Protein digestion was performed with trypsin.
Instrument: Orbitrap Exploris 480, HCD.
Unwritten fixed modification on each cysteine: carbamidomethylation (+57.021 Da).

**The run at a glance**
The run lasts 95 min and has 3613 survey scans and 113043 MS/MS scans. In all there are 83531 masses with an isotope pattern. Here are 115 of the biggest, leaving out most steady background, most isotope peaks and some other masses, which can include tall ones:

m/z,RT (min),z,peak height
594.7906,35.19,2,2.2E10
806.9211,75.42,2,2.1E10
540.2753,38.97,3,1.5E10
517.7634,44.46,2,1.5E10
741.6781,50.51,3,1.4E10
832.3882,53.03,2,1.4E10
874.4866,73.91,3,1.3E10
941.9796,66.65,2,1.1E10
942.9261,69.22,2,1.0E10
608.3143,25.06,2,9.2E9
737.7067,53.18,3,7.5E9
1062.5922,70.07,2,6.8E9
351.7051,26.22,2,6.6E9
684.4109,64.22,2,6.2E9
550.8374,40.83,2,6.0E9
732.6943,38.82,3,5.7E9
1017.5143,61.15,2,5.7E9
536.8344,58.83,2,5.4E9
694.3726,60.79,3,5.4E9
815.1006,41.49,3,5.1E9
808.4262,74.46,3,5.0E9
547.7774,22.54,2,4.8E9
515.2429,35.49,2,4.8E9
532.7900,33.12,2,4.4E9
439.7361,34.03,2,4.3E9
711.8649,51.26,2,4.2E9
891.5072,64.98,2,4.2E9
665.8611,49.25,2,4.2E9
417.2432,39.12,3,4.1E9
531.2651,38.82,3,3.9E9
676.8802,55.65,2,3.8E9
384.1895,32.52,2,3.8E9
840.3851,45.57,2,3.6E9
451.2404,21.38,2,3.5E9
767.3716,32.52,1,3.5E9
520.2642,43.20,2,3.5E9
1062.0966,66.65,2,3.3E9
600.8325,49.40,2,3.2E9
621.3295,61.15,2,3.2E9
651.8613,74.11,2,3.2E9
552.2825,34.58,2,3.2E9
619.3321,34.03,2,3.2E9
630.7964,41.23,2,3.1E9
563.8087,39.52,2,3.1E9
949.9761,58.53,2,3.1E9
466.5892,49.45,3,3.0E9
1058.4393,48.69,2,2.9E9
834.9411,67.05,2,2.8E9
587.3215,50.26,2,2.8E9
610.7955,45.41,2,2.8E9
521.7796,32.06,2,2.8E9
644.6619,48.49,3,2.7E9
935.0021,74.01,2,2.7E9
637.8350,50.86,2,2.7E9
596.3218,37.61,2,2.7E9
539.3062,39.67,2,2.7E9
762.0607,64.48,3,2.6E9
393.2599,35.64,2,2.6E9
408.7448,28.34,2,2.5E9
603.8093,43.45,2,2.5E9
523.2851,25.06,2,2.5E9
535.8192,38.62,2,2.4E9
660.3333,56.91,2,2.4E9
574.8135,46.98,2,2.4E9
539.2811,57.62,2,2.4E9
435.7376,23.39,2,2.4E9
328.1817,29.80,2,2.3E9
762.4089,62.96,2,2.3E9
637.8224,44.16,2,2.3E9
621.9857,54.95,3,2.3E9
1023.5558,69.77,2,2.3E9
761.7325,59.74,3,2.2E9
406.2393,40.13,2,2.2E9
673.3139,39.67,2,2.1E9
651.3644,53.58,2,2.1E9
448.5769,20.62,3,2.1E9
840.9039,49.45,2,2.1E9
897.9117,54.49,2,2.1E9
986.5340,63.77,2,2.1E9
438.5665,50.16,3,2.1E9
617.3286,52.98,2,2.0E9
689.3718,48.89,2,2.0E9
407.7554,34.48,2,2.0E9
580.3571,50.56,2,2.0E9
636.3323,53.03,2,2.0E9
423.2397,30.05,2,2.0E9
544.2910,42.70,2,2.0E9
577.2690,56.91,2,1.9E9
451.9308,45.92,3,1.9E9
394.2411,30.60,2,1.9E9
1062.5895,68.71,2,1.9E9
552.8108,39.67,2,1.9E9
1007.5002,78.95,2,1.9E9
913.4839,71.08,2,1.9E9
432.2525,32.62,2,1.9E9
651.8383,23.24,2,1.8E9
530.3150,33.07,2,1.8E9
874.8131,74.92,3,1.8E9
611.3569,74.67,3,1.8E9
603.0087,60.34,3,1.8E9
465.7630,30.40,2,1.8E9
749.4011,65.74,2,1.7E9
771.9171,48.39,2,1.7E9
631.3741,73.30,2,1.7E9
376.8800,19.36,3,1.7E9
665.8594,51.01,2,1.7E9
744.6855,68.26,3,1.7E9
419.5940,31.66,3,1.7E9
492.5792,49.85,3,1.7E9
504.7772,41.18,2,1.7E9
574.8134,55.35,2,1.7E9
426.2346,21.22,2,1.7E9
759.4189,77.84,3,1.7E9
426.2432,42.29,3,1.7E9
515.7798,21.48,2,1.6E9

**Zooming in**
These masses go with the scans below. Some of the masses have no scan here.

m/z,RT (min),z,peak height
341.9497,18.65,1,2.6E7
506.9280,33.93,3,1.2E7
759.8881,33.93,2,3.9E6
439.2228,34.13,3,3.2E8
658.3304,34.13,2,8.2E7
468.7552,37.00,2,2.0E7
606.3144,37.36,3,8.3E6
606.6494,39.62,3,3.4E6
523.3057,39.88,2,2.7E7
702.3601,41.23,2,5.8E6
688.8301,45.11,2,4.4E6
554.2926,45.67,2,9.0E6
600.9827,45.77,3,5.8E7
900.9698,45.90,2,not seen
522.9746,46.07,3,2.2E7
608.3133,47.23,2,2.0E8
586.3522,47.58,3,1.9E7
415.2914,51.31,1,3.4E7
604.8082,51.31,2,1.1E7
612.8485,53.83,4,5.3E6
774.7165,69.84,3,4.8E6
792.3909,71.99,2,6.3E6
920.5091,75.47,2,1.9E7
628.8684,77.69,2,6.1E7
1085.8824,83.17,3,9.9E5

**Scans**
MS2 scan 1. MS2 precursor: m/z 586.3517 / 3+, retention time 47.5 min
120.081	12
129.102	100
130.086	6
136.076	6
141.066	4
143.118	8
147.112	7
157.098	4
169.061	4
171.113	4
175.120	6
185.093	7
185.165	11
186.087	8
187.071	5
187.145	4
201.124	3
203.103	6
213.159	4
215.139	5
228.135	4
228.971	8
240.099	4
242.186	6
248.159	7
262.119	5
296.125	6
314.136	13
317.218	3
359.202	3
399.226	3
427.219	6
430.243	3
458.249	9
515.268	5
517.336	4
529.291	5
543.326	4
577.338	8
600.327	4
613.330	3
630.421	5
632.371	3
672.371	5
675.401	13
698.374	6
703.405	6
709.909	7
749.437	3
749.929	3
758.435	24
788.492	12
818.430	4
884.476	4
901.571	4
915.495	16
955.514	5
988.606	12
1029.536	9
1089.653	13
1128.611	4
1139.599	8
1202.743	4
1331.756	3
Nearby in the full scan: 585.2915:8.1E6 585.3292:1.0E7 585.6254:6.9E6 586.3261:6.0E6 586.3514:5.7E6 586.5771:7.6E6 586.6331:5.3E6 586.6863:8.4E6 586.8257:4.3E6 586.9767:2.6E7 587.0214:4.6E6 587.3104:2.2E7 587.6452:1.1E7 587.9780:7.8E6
Potential peptides:
1) LKPSELTSLISEK[Methyl]GLK, 65%
2) LKPSELTSLISE[Methyl]KGLK, 20%
The site of the modification is ambiguous.
Peaks accounted for (top candidate): 129.102 = y1-H2O, 130.086 = y1-NH3, 147.112 = y1, 242.186 = b2, 296.125 = int. PSE-H2O, 314.136 = int. PSE, 317.218 = y3, 427.219 = int. PSEL, 675.401 = y6, 709.909 = y13++, 749.437 = b14++, 749.929 = y14-NH3++, 758.435 = y14++, 788.492 = y7, 901.571 = y8, 988.606 = y9, 1089.653 = y10, 1202.743 = y11

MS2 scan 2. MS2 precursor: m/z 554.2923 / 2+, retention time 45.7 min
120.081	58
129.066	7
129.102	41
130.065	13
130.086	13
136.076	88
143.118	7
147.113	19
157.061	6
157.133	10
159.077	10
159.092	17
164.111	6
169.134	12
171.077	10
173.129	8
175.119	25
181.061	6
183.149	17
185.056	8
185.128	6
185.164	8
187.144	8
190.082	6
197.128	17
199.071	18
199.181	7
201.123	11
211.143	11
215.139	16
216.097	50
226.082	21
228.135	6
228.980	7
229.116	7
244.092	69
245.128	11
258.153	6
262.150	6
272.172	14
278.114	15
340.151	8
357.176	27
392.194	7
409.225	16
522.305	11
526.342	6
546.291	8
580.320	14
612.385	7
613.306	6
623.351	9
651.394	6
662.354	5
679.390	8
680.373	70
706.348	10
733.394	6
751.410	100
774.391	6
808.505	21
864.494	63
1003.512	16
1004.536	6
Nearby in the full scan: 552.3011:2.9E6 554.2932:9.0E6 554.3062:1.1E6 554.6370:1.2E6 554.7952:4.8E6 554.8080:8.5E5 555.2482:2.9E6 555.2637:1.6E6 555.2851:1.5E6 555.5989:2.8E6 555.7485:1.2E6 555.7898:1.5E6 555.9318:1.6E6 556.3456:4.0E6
Potential peptides:
1) NELAGTLFSR, 99%
Peaks accounted for: 120.081 = F immonium, 129.066 = int. AG, 157.133 = int. LA-CO, 159.077 = int. GT, 175.119 = y1, 185.128 = int. LA, 187.144 = int. TL-CO, 197.128 = int. TL-H2O, 215.139 = int. TL, 216.097 = a2, 226.082 = b2-H2O, 244.092 = b2, 245.128 = y2-NH3, 262.150 = y2, 340.151 = b3-NH3, 357.176 = b3, 392.194 = y3-NH3, 409.225 = y3, 522.305 = y4, 623.351 = y5, 662.354 = y6-H2O, 680.373 = y6, 733.394 = y7-H2O, 751.410 = y7, 864.494 = y8

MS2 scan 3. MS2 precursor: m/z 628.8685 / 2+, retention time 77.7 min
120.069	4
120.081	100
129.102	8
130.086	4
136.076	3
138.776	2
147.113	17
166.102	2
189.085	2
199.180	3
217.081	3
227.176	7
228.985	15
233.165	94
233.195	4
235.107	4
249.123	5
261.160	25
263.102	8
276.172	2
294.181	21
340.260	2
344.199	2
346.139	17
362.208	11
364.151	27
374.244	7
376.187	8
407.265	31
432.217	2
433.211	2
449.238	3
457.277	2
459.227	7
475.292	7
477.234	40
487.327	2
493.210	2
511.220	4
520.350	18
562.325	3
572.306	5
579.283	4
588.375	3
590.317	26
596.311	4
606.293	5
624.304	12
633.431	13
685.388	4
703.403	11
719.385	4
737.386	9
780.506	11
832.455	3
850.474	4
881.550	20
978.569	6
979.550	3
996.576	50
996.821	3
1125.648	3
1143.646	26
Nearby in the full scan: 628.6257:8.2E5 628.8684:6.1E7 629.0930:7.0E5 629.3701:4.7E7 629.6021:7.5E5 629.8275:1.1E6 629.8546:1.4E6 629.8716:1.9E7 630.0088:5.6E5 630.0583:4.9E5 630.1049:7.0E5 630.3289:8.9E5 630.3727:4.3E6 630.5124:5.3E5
Potential peptides:
1) IFDTFLILFK, 99%
Peaks accounted for: 120.081 = F immonium, 129.102 = y1-H2O, 130.086 = y1-NH3, 147.113 = y1, 189.085 = int. DT-CO, 199.180 = int. LI-CO, 217.081 = int. DT, 227.176 = int. LI, 233.165 = a2, 235.107 = int. FD-CO, 249.123 = int. TF, 261.160 = b2, 263.102 = int. FD, 276.172 = y2-H2O, 294.181 = y2, 340.260 = int. LIL, 344.199 = int. TFL-H2O, 346.139 = int. FDT-H2O, 362.208 = int. TFL, 364.151 = int. FDT, 374.244 = int. FLI, 376.187 = b3, 407.265 = y3, 449.238 = a4, 459.227 = b4-H2O, 475.292 = int. TFLI, 477.234 = b4, 487.327 = int. FLIL, 511.220 = int. FDTF, 520.350 = y4, 596.311 = a5, 606.293 = b5-H2O, 624.304 = b5, 633.431 = y5, 737.386 = b6, 780.506 = y6, 832.455 = b7-H2O, 850.474 = b7, 881.550 = y7, 978.569 = y8-H2O, 979.550 = y8-NH3, 996.576 = y8, 1143.646 = y9

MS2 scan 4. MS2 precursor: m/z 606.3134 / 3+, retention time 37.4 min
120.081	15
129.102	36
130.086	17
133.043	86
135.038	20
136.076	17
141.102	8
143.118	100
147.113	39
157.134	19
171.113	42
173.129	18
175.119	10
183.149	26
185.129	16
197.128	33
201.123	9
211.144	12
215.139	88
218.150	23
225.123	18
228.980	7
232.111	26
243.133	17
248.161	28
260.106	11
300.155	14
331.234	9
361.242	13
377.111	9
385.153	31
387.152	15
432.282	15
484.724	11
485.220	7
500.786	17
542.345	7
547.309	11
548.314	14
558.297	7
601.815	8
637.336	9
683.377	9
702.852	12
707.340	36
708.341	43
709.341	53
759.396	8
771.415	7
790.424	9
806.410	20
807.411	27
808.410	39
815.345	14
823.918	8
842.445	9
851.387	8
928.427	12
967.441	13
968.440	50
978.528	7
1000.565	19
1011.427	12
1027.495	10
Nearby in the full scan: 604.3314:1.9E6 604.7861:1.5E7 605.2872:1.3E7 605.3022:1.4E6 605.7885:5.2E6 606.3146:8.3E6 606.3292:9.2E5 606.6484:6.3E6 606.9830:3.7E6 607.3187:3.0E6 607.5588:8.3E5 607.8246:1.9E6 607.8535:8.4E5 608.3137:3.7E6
Potential peptides:
1) AVELMASHNM[Oxidation]GSVIITK, 99%
Peaks accounted for: 129.102 = y1-H2O, 130.086 = y1-NH3, 143.118 = a2, 147.113 = y1, 171.113 = b2, 248.161 = y2, 300.155 = b3, 361.242 = y3, 558.297 = y10++, 601.815 = y11++, 637.336 = y12++, 702.852 = y13++, 759.396 = y14++, 823.918 = y15++, 978.528 = y9

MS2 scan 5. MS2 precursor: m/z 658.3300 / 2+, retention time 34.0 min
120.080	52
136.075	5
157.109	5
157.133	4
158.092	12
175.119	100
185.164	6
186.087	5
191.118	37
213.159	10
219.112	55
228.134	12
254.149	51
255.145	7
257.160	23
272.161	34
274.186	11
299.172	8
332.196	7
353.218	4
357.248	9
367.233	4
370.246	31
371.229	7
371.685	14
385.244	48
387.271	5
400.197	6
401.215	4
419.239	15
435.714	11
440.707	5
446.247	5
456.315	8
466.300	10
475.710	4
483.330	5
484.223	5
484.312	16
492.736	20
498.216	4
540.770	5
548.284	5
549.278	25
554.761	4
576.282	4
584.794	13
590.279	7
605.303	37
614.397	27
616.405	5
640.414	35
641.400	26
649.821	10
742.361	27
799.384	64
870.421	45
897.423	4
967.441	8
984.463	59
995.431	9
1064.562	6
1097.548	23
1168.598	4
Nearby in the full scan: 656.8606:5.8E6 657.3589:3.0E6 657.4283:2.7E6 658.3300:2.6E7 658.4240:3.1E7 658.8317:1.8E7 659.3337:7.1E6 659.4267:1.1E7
Potential peptides:
1) FALNAGHGEFPR, 99%
Peaks accounted for: 120.080 = F immonium, 157.109 = y1-H2O, 158.092 = y1-NH3, 175.119 = y1, 186.087 = int. NA, 191.118 = a2, 219.112 = b2, 228.134 = int. LN, 255.145 = y2-NH3, 299.172 = int. ALN, 332.196 = b3, 371.685 = y6++, 400.197 = y7++, 419.239 = y3, 435.714 = y8++, 484.223 = y9-NH3++, 492.736 = y9++, 548.284 = y4, 549.278 = y10++, 576.282 = y11-NH3++, 584.794 = y11++, 605.303 = y5, 649.821 = parent-NH3++, 742.361 = y6, 799.384 = y7, 870.421 = y8, 897.423 = b9, 967.441 = y9-NH3, 984.463 = y9, 1097.548 = y10

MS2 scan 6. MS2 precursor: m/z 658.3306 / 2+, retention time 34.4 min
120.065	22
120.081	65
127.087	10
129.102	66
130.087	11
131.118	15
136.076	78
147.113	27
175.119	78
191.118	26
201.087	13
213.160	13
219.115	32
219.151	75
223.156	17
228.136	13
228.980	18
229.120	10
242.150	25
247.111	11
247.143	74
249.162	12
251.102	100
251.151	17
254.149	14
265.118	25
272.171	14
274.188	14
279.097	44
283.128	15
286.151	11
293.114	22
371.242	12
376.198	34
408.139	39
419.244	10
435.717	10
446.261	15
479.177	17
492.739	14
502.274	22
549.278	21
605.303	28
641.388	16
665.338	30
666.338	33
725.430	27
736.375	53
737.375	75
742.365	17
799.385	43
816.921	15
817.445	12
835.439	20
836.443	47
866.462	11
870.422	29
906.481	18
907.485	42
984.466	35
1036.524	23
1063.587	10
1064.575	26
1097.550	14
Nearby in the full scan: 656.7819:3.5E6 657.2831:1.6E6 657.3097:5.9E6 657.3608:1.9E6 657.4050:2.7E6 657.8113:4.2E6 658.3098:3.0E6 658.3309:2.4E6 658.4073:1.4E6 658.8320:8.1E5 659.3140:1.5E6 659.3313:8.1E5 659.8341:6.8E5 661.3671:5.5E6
Same precursor as scan 5 and at about the same time. Shared peaks include scan 5's y6, y7, y8, y8++, y9, y9++, y10 and y10++.
Potential peptides:
1) FALNAGHGEFPR, 99%
Peaks accounted for: 120.081 = F immonium, 175.119 = y1, 191.118 = a2, 219.115 = b2, 272.171 = y2, 419.244 = y3, 435.717 = y8++, 492.739 = y9++, 549.278 = y10++, 605.303 = y5, 742.365 = y6, 799.385 = y7, 870.422 = y8, 984.466 = y9, 1097.550 = y10

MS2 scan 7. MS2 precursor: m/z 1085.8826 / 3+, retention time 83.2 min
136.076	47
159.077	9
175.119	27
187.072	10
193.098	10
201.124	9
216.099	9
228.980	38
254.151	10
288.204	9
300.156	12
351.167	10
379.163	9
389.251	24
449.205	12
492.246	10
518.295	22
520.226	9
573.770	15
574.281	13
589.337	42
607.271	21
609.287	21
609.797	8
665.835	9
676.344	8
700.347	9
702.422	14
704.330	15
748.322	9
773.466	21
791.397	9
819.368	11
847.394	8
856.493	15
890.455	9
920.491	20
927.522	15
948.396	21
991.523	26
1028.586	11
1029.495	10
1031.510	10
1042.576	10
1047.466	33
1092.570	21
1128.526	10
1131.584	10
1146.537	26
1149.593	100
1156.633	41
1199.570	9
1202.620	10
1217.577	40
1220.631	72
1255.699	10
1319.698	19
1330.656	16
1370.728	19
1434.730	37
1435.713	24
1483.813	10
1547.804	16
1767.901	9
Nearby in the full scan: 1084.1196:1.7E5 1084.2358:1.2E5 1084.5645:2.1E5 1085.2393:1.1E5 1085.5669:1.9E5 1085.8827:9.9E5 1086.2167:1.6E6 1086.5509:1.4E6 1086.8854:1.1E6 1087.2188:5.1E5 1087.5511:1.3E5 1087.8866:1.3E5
Potential peptides:
1) DALSM[Oxidation]GLDEVVAISTGYLDVAGTAMALAETVR, 90%
Peaks accounted for: 136.076 = Y immonium, 159.077 = a2, 175.119 = y1, 187.072 = b2, 300.156 = b3, 449.205 = int. GYLD, 704.330 = b7, 948.396 = b9, 1047.466 = b10, 1128.526 = b11-H2O, 1146.537 = b11, 1199.570 = b12-H2O, 1217.577 = b12, 1330.656 = b13

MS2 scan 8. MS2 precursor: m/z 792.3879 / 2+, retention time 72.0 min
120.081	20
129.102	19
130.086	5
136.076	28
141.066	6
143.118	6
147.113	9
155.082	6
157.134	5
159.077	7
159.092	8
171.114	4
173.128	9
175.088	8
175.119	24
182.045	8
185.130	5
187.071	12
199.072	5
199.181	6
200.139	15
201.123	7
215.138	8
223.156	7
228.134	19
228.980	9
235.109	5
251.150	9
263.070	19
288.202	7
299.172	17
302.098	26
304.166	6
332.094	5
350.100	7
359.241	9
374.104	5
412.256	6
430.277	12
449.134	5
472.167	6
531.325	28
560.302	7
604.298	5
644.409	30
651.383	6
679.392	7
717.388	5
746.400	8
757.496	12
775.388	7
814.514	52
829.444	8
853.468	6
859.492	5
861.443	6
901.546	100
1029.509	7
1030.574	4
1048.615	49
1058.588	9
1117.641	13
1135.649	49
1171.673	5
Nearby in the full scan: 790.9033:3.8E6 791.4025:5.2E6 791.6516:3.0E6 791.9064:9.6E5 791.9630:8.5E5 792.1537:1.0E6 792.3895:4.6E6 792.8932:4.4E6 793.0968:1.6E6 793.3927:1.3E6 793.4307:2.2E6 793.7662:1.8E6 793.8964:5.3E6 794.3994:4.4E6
Potential peptides:
1) GEDM[Oxidation]SFSGLLTAALR, 99%
Peaks accounted for: 120.081 = F immonium, 143.118 = int. GL-CO, 157.134 = int. AL-CO, 159.077 = a2, 171.114 = int. GL, 175.119 = y1, 185.130 = int. AL, 187.071 = b2, 215.138 = int. LT, 235.109 = int. SF, 263.070 = int. DM[Oxidation], 288.202 = y2, 302.098 = b3, 332.094 = int. DM[Oxidation]S-H2O, 350.100 = int. DM[Oxidation]S, 359.241 = y3, 430.277 = y4, 449.134 = b4, 472.167 = b5-CH4SO, 531.325 = y5, 644.409 = y6, 757.496 = y7, 814.514 = y8, 901.546 = y9, 1048.615 = y10, 1117.641 = y11-H2O, 1135.649 = y11

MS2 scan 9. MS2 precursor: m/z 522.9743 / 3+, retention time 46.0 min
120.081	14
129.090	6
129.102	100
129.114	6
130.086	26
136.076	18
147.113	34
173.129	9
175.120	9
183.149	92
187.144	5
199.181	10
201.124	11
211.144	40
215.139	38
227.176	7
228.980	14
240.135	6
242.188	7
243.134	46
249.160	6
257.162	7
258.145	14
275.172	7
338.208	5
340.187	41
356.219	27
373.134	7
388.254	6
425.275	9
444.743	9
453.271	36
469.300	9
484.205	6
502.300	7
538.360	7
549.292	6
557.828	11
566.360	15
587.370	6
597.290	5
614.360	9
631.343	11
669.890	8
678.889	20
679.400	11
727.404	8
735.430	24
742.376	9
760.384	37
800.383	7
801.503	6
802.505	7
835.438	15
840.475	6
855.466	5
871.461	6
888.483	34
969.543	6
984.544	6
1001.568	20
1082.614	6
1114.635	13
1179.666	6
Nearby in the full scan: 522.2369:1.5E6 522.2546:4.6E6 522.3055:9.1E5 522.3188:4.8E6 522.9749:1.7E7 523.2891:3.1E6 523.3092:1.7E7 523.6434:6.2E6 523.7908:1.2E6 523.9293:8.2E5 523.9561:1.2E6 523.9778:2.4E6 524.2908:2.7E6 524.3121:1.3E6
Potential peptides:
1) PLEILLKEENLQK, 99%
Peaks accounted for: 129.102 = y1-H2O, 130.086 = y1-NH3, 147.113 = y1, 183.149 = a2, 199.181 = int. IL-CO, 211.144 = b2, 215.139 = int. LE-CO, 227.176 = int. IL, 242.188 = int. LK, 243.134 = int. LE, 257.162 = y2-H2O, 258.145 = y2-NH3, 275.172 = y2, 338.208 = int. LEI-H2O, 340.187 = b3, 356.219 = int. LEI, 373.134 = int. EEN, 388.254 = y3, 425.275 = a4, 444.743 = y7++, 453.271 = b4, 469.300 = int. LEIL, 502.300 = y4, 538.360 = a5, 557.828 = y9++, 566.360 = b5, 614.360 = y10++, 631.343 = y5, 669.890 = y11-H2O++, 678.889 = y11++, 735.430 = y12++, 742.376 = y6-H2O, 760.384 = y6, 871.461 = y7-NH3, 888.483 = y7, 984.544 = y8-NH3, 1001.568 = y8, 1114.635 = y9, 1179.666 = b10

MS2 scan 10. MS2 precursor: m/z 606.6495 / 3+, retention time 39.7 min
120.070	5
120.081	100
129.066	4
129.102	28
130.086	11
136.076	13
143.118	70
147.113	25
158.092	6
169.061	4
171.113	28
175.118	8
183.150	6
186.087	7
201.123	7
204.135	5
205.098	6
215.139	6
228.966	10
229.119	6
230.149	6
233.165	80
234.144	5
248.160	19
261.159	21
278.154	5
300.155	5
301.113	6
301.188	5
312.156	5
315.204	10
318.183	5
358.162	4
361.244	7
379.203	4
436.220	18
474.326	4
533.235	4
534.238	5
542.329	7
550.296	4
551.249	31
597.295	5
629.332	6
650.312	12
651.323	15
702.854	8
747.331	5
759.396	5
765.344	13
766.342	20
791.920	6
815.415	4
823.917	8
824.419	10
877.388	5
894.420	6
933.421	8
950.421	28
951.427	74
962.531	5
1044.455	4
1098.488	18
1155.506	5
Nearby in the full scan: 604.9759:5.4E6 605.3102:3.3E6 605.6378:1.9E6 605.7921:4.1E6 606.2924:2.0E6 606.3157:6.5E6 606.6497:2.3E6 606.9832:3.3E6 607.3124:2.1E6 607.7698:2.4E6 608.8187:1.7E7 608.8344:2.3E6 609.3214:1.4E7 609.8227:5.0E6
Potential peptides:
1) AVELM[Oxidation]ASHNMGSVIITK picked at isotope +1, 98%
Peaks accounted for: 129.102 = y1-H2O, 130.086 = y1-NH3, 143.118 = a2, 147.113 = y1, 171.113 = b2, 230.149 = y2-H2O, 248.160 = y2, 300.155 = b3, 361.244 = y3, 474.326 = y4, 550.296 = y10++, 629.332 = y12++, 702.854 = y13++, 759.396 = y14++, 791.920 = y15-CH4SO++, 823.917 = y15++, 824.419 = y15++ 13C, 951.427 = b9-H2O, 962.531 = y9

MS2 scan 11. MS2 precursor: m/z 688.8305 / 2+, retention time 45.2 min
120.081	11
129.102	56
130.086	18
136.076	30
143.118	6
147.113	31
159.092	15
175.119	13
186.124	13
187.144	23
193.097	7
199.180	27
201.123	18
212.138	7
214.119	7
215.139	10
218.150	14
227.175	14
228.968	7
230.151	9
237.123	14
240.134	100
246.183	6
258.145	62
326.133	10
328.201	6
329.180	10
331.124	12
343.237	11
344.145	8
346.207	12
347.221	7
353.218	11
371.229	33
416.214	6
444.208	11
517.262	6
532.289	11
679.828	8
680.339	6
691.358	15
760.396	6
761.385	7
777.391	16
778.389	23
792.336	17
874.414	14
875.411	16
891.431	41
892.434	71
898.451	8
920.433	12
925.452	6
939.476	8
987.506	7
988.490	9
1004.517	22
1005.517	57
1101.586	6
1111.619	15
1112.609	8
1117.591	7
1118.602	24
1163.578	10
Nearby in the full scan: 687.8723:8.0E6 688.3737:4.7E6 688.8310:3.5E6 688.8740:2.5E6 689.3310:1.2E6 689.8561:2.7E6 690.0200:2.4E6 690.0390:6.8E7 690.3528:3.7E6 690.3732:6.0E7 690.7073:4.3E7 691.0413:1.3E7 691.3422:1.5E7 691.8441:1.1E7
Potential peptides: none found

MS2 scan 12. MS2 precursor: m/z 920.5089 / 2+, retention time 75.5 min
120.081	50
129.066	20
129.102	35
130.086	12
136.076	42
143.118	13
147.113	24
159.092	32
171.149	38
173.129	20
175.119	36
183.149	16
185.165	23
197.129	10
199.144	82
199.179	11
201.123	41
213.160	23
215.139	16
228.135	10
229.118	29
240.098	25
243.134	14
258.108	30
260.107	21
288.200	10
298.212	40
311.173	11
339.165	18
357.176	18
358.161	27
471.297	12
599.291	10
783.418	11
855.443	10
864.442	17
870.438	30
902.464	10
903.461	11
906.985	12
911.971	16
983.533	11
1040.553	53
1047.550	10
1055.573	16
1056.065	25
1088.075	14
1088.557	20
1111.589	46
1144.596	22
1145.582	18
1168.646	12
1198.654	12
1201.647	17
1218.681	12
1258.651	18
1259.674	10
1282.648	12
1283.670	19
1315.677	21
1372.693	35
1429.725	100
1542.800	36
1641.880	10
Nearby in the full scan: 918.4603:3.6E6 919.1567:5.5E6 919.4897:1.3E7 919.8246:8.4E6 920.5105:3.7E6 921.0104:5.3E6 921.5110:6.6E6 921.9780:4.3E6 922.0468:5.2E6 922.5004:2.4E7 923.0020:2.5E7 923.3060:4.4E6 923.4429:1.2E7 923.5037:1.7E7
Potential peptides:
1) VVVLGGGFAGLSALNFYR, 99%
Peaks accounted for: 120.081 = F immonium, 129.066 = int. AG, 136.076 = Y immonium, 171.149 = a2, 173.129 = int. LS-CO, 175.119 = y1, 185.165 = int. VL-CO, 199.144 = b2, 201.123 = int. LS, 213.160 = int. VL, 228.135 = int. LN, 298.212 = b3, 599.291 = y4, 783.418 = y6, 870.438 = y7, 983.533 = y8, 1040.553 = y9, 1111.589 = y10, 1258.651 = y11, 1315.677 = y12, 1372.693 = y13, 1429.725 = y14, 1542.800 = y15, 1641.880 = y16

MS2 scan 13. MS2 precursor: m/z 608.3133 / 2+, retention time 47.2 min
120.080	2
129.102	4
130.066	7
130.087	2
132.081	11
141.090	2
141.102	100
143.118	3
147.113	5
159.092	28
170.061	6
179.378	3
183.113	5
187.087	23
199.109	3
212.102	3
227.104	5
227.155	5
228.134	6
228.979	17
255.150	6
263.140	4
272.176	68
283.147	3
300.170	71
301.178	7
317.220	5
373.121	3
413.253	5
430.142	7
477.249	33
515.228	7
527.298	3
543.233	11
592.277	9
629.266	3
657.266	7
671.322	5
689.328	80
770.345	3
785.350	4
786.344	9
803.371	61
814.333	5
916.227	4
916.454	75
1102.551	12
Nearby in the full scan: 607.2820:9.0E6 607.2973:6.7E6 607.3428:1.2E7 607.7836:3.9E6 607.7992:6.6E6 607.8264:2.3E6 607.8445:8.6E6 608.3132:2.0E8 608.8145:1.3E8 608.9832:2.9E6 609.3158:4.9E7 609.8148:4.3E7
Potential peptides:
1) IWINPDCGLK, 99%
Peaks accounted for: 129.102 = y1-H2O, 130.087 = y1-NH3, 147.113 = y1, 159.092 = W immonium, 212.102 = int. NP, 228.134 = int. IN, 272.176 = a2, 300.170 = b2, 317.220 = y3, 413.253 = b3, 430.142 = int. PDCG, 477.249 = y4, 527.298 = b4, 592.277 = y5, 671.322 = y6-H2O, 689.328 = y6, 786.344 = y7-NH3, 803.371 = y7, 916.454 = y8

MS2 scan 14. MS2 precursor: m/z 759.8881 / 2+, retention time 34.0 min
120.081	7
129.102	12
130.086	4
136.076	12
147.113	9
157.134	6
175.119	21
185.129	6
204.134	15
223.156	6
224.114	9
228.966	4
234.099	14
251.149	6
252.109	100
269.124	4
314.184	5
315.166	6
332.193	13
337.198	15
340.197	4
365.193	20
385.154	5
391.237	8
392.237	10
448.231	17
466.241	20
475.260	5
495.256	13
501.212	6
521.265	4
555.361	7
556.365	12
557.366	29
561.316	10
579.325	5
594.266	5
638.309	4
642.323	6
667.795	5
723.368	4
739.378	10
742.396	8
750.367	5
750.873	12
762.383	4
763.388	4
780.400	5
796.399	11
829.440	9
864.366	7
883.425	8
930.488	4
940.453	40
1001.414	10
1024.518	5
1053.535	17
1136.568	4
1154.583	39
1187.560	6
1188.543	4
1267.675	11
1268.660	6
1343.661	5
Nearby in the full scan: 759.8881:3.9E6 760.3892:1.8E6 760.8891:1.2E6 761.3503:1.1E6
Potential peptides:
1) GGHITIGSGPFYQGK, 99%
Peaks accounted for: 120.081 = F immonium, 129.102 = y1-H2O, 130.086 = y1-NH3, 136.076 = Y immonium, 147.113 = y1, 204.134 = y2, 223.156 = int. HI-CO, 224.114 = a3, 234.099 = b3-H2O, 251.149 = int. HI, 252.109 = b3, 314.184 = y3-H2O, 315.166 = y3-NH3, 332.193 = y3, 337.198 = a4, 365.193 = b4, 448.231 = b5-H2O, 466.241 = b5, 495.256 = y4, 561.316 = b6-H2O, 579.325 = b6, 642.323 = y5, 739.378 = y6, 762.383 = b9-H2O, 780.400 = b9, 796.399 = y7, 883.425 = y8, 940.453 = y9, 1024.518 = b11, 1053.535 = y10, 1136.568 = y11-H2O, 1154.583 = y11, 1267.675 = y12

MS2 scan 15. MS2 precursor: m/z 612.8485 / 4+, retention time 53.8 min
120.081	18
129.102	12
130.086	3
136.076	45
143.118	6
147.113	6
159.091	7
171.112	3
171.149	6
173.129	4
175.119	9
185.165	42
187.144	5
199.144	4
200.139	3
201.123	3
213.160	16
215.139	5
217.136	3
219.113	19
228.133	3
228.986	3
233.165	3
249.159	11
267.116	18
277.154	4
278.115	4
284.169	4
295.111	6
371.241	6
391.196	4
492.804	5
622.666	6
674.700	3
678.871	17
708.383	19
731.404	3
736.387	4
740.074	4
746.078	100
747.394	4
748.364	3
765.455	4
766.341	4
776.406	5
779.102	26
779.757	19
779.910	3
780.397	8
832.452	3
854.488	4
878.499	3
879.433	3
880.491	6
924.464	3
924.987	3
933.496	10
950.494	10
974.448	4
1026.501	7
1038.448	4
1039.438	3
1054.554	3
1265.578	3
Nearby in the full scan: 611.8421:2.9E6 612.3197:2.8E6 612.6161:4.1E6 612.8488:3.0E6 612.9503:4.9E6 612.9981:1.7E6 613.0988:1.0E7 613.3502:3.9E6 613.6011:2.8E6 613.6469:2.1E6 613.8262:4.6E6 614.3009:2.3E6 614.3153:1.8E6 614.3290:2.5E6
Potential peptides:
1) IVITRPPLSDGWELTATRPVAR, 90%
Peaks accounted for: 143.118 = int. VA-CO, 159.091 = W immonium, 171.112 = int. VA, 173.129 = int. LS-CO, 175.119 = y1, 185.165 = a2, 187.144 = int. IT-CO, 201.123 = int. LS, 213.160 = b2, 215.139 = int. IT, 371.241 = int. ITR, 492.804 = y9++, 622.666 = y17+++, 674.700 = y18+++, 678.871 = y12++, 708.383 = y19+++, 736.387 = y13++, 746.078 = y20+++, 779.102 = y21+++, 854.488 = y8-NH3, 924.987 = y17-NH3++, 933.496 = y17++

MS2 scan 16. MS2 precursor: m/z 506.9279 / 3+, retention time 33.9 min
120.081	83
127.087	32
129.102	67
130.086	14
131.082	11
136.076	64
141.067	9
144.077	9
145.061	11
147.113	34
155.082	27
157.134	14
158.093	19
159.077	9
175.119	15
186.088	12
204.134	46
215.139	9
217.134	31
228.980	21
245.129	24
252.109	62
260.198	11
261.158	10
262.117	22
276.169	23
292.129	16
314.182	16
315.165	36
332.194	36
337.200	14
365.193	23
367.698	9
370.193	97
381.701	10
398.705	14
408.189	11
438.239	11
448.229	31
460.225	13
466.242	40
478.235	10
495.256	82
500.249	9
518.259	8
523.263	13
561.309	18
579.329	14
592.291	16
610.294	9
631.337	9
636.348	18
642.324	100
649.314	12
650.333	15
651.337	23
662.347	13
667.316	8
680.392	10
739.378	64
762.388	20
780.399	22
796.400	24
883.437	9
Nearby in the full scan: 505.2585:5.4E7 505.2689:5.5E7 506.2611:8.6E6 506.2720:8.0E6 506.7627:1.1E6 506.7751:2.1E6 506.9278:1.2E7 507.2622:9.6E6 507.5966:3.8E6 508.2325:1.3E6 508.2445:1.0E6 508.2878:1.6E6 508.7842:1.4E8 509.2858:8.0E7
The same neutral mass as scan 14, in a different charge state and at about the same time. Shared peaks include scan 14's y1, y2, y3, y4, y5, y6, y7 and y8.
Potential peptides:
1) GGHITIGSGPFYQGK, 99%
Peaks accounted for: 120.081 = F immonium, 127.087 = int. GP-CO, 129.102 = y1-H2O, 130.086 = y1-NH3, 136.076 = Y immonium, 145.061 = int. GS, 147.113 = y1, 155.082 = int. GP, 158.093 = int. QG-CO, 186.088 = int. QG, 204.134 = y2, 215.139 = int. IT, 217.134 = int. PF-CO, 245.129 = int. PF, 252.109 = b3, 292.129 = int. YQ, 314.182 = y3-H2O, 315.165 = y3-NH3, 332.194 = y3, 337.200 = a4, 365.193 = b4, 370.193 = y6++, 381.701 = b9-H2O++, 398.705 = y7++, 408.189 = int. PFY, 448.229 = b5-H2O, 466.242 = b5, 478.235 = y4-NH3, 495.256 = y4, 518.259 = y10-H2O++, 561.309 = b6-H2O, 579.329 = b6, 636.348 = b7, 642.324 = y5, 649.314 = b13-H2O++, 739.378 = y6, 762.388 = b9-H2O, 780.399 = b9, 796.400 = y7, 883.437 = y8

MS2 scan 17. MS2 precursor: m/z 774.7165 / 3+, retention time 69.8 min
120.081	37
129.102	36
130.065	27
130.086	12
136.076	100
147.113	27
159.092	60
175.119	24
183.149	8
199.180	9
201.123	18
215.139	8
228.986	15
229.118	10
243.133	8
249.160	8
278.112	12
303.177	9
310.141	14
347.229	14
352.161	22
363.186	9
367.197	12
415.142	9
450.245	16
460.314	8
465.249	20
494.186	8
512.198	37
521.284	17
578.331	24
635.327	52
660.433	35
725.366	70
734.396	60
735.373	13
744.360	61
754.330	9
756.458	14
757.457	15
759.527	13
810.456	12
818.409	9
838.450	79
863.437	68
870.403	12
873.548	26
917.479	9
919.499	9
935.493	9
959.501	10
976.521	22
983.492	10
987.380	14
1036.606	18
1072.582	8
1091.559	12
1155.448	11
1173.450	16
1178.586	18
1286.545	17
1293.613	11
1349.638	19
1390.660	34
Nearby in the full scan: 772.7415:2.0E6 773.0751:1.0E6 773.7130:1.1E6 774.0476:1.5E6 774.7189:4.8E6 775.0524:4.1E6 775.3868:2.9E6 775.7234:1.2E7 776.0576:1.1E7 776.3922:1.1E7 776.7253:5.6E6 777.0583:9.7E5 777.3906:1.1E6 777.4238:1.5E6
Potential peptides:
1) GSWTSDHESWIYNVSLLTVK, 90%
Peaks accounted for: 129.102 = y1-H2O, 130.086 = y1-NH3, 136.076 = Y immonium, 147.113 = y1, 159.092 = W immonium, 347.229 = y3, 460.314 = y4, 660.433 = y6, 873.548 = y8, 987.380 = b9, 1036.606 = y9, 1155.448 = b10-H2O, 1173.450 = b10, 1286.545 = b11

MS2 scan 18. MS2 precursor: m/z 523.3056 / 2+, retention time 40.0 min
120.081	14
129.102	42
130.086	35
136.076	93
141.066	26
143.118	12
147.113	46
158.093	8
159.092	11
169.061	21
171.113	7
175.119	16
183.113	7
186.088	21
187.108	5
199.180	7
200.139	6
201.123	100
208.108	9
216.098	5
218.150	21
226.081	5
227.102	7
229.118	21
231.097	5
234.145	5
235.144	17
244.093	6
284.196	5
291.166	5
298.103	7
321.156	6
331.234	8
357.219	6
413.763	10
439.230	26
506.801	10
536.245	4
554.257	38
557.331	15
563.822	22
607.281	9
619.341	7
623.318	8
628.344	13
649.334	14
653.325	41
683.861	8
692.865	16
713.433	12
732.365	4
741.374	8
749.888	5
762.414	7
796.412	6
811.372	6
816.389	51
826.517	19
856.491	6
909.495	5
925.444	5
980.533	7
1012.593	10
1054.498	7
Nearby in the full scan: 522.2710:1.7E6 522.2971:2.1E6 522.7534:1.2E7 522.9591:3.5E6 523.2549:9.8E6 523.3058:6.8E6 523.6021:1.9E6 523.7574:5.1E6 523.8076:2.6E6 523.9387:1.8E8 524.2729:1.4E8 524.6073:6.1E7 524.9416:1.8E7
Potential peptides:
1) GILLGGPGYAK, 98%
Peaks accounted for: 129.102 = y1-H2O, 130.086 = y1-NH3, 136.076 = Y immonium, 143.118 = a2, 147.113 = y1, 171.113 = b2, 200.139 = y2-H2O, 201.123 = y2-NH3, 218.150 = y2, 284.196 = b3, 649.334 = y7, 762.414 = y8

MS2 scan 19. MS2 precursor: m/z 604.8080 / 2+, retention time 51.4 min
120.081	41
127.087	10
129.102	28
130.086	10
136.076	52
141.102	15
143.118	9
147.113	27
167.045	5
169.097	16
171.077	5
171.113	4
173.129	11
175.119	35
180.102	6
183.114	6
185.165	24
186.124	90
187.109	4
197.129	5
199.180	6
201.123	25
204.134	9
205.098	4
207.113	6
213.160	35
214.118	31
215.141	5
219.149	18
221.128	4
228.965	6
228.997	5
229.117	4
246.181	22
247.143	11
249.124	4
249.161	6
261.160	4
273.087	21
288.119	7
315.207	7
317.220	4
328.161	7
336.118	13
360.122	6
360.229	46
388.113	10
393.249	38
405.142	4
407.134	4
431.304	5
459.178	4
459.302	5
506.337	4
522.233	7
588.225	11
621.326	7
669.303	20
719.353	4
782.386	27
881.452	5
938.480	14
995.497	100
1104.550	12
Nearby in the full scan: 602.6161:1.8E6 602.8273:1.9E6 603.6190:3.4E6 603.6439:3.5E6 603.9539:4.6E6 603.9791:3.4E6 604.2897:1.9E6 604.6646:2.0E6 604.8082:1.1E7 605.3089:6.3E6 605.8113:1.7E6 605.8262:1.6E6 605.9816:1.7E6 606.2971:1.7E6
Potential peptides:
1) NVGGVIFTMDR, 99%
Peaks accounted for: 120.081 = F immonium, 175.119 = y1, 186.124 = a2, 214.118 = b2, 328.161 = b4, 360.229 = int. VIF, 522.233 = y4, 669.303 = y5, 782.386 = y6, 881.452 = y7, 938.480 = y8, 995.497 = y9

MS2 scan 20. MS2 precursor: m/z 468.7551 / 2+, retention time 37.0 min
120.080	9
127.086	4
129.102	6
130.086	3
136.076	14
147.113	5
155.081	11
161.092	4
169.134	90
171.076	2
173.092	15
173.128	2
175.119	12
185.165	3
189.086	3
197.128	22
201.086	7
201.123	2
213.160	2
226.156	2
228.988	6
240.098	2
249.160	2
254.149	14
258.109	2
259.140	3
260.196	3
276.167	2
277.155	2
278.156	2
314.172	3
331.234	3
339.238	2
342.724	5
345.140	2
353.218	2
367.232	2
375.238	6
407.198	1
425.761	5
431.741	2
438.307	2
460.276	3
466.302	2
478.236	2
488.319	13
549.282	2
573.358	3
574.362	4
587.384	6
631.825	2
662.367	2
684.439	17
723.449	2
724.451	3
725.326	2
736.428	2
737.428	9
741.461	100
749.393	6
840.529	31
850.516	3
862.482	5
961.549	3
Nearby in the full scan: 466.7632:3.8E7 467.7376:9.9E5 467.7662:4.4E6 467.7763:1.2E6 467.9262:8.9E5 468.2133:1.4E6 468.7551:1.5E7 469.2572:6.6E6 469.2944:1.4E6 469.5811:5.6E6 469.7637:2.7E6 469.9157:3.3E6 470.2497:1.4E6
Potential peptides:
1) AEYLEALK, 90%
Peaks accounted for: 129.102 = y1-H2O, 130.086 = y1-NH3, 136.076 = Y immonium, 147.113 = y1, 173.092 = a2, 201.086 = b2, 260.196 = y2, 331.234 = y3, 460.276 = y4, 573.358 = y5, 736.428 = y6
Likely co-fragmented peptide: TSEQVLSLMKDR/3 at m/z 469.58, with 175.119 = y1, 189.086 = b2, 549.282 = y4, 662.367 = y5, 749.393 = y6, 862.482 = y7, 961.549 = y8

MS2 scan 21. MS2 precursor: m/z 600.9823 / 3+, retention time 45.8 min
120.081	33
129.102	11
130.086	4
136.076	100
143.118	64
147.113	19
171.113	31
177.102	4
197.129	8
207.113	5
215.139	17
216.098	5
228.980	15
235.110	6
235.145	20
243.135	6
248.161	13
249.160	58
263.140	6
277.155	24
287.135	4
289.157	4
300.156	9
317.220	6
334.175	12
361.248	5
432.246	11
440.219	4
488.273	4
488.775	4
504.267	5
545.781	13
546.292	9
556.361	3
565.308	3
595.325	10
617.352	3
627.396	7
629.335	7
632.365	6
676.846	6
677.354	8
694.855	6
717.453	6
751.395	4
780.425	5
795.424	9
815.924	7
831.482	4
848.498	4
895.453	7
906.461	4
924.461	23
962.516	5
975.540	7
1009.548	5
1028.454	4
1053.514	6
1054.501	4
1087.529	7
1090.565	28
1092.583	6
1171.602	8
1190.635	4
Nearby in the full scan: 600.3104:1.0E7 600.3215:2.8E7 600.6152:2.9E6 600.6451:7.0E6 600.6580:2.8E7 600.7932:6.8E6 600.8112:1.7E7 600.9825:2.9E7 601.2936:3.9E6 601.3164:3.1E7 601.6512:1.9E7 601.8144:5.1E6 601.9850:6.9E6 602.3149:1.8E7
Compared with scan 4, the neutral mass is about 15.99 Da lighter. Recurring here: scan 4's b2, b3, y1, y2 and y3. Moved by the same mass, divided by the ion's charge: that scan's y12++ to 629.335, y13++ to 694.855, y14++ to 751.395, y15++ to 815.924.
Potential peptides:
1) AVELMASHNMGSVIITK, 99%
Peaks accounted for: 129.102 = y1-H2O, 130.086 = y1-NH3, 143.118 = a2, 147.113 = y1, 171.113 = b2, 248.161 = y2, 300.156 = b3, 361.248 = y3, 629.335 = y12++, 694.855 = y13++, 717.453 = y7, 751.395 = y14++, 815.924 = y15++, 848.498 = y8

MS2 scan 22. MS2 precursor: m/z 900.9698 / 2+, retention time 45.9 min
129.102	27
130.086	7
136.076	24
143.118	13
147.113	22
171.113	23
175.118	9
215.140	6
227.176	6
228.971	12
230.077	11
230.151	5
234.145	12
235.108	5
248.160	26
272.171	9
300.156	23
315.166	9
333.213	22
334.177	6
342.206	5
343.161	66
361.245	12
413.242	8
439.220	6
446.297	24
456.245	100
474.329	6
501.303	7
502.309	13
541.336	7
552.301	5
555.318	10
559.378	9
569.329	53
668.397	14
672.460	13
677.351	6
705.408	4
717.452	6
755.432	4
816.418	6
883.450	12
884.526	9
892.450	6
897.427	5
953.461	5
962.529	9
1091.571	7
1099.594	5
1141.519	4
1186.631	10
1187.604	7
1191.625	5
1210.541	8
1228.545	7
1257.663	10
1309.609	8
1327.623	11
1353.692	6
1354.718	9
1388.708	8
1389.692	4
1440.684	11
The same neutral mass as scan 21, in a different charge state and at about the same time. The peaks in common include scan 21's b2, b3, y1, y2, y3 and y7.
Potential peptides:
1) AVELMASHNMGSVIITK, 99%
Peaks accounted for: 129.102 = y1-H2O, 130.086 = y1-NH3, 143.118 = a2, 147.113 = y1, 171.113 = b2, 230.151 = y2-H2O, 248.160 = y2, 300.156 = b3, 361.245 = y3, 413.242 = b4, 474.329 = y4, 717.452 = y7, 892.450 = parent-NH3++, 953.461 = b9, 962.529 = y9, 1099.594 = y10, 1141.519 = b11, 1186.631 = y11, 1210.541 = b12-H2O, 1228.545 = b12, 1257.663 = y12, 1309.609 = b13-H2O, 1327.623 = b13, 1388.708 = y13, 1440.684 = b14

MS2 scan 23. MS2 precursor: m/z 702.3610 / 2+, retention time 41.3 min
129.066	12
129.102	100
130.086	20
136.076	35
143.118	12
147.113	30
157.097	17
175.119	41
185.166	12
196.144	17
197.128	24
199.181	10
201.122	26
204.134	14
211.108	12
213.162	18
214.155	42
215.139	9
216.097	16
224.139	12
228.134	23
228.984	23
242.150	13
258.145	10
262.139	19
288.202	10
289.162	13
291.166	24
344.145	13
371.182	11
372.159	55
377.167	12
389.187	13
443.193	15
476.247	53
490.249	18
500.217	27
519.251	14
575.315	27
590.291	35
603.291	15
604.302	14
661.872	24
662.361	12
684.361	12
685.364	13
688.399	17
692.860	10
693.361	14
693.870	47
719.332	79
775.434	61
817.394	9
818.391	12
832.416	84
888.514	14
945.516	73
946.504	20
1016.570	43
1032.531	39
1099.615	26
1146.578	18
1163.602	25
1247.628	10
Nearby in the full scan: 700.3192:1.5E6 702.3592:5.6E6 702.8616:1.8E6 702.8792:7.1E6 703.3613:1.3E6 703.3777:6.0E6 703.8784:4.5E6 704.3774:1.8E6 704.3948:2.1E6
Potential peptides:
1) GVTNSLIEATENR, 99%
Peaks accounted for: 129.102 = a2, 157.097 = b2, 175.119 = y1, 258.145 = b3, 289.162 = y2, 519.251 = y4, 590.291 = y5, 693.361 = parent-H2O++, 719.332 = y6, 832.416 = y7, 1032.531 = y9, 1146.578 = y10, 1247.628 = y11

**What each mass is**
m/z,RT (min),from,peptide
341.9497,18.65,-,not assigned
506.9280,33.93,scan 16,GGHITIGSGPFYQGK
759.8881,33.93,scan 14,GGHITIGSGPFYQGK
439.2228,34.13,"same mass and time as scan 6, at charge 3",FALNAGHGEFPR
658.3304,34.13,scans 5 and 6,FALNAGHGEFPR
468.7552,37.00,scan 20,AEYLEALK
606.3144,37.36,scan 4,AVELMASHNM[Oxidation]GSVIITK
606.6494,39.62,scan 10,AVELM[Oxidation]ASHNMGSVIITK picked at isotope +1
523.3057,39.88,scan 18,GILLGGPGYAK
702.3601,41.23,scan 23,GVTNSLIEATENR
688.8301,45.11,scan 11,not assigned
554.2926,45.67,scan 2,NELAGTLFSR
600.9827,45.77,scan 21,AVELMASHNMGSVIITK
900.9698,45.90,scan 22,AVELMASHNMGSVIITK
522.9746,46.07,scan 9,PLEILLKEENLQK
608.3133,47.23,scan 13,IWINPDCGLK
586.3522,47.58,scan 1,LKPSELTSLISEK[Methyl]GLK (site uncertain)
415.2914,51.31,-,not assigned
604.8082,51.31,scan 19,NVGGVIFTMDR
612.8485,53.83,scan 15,IVITRPPLSDGWELTATRPVAR
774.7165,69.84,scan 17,GSWTSDHESWIYNVSLLTVK
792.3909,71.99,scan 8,GEDM[Oxidation]SFSGLLTAALR
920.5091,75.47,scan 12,VVVLGGGFAGLSALNFYR
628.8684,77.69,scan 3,IFDTFLILFK
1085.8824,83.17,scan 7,DALSM[Oxidation]GLDEVVAISTGYLDVAGTAMALAETVR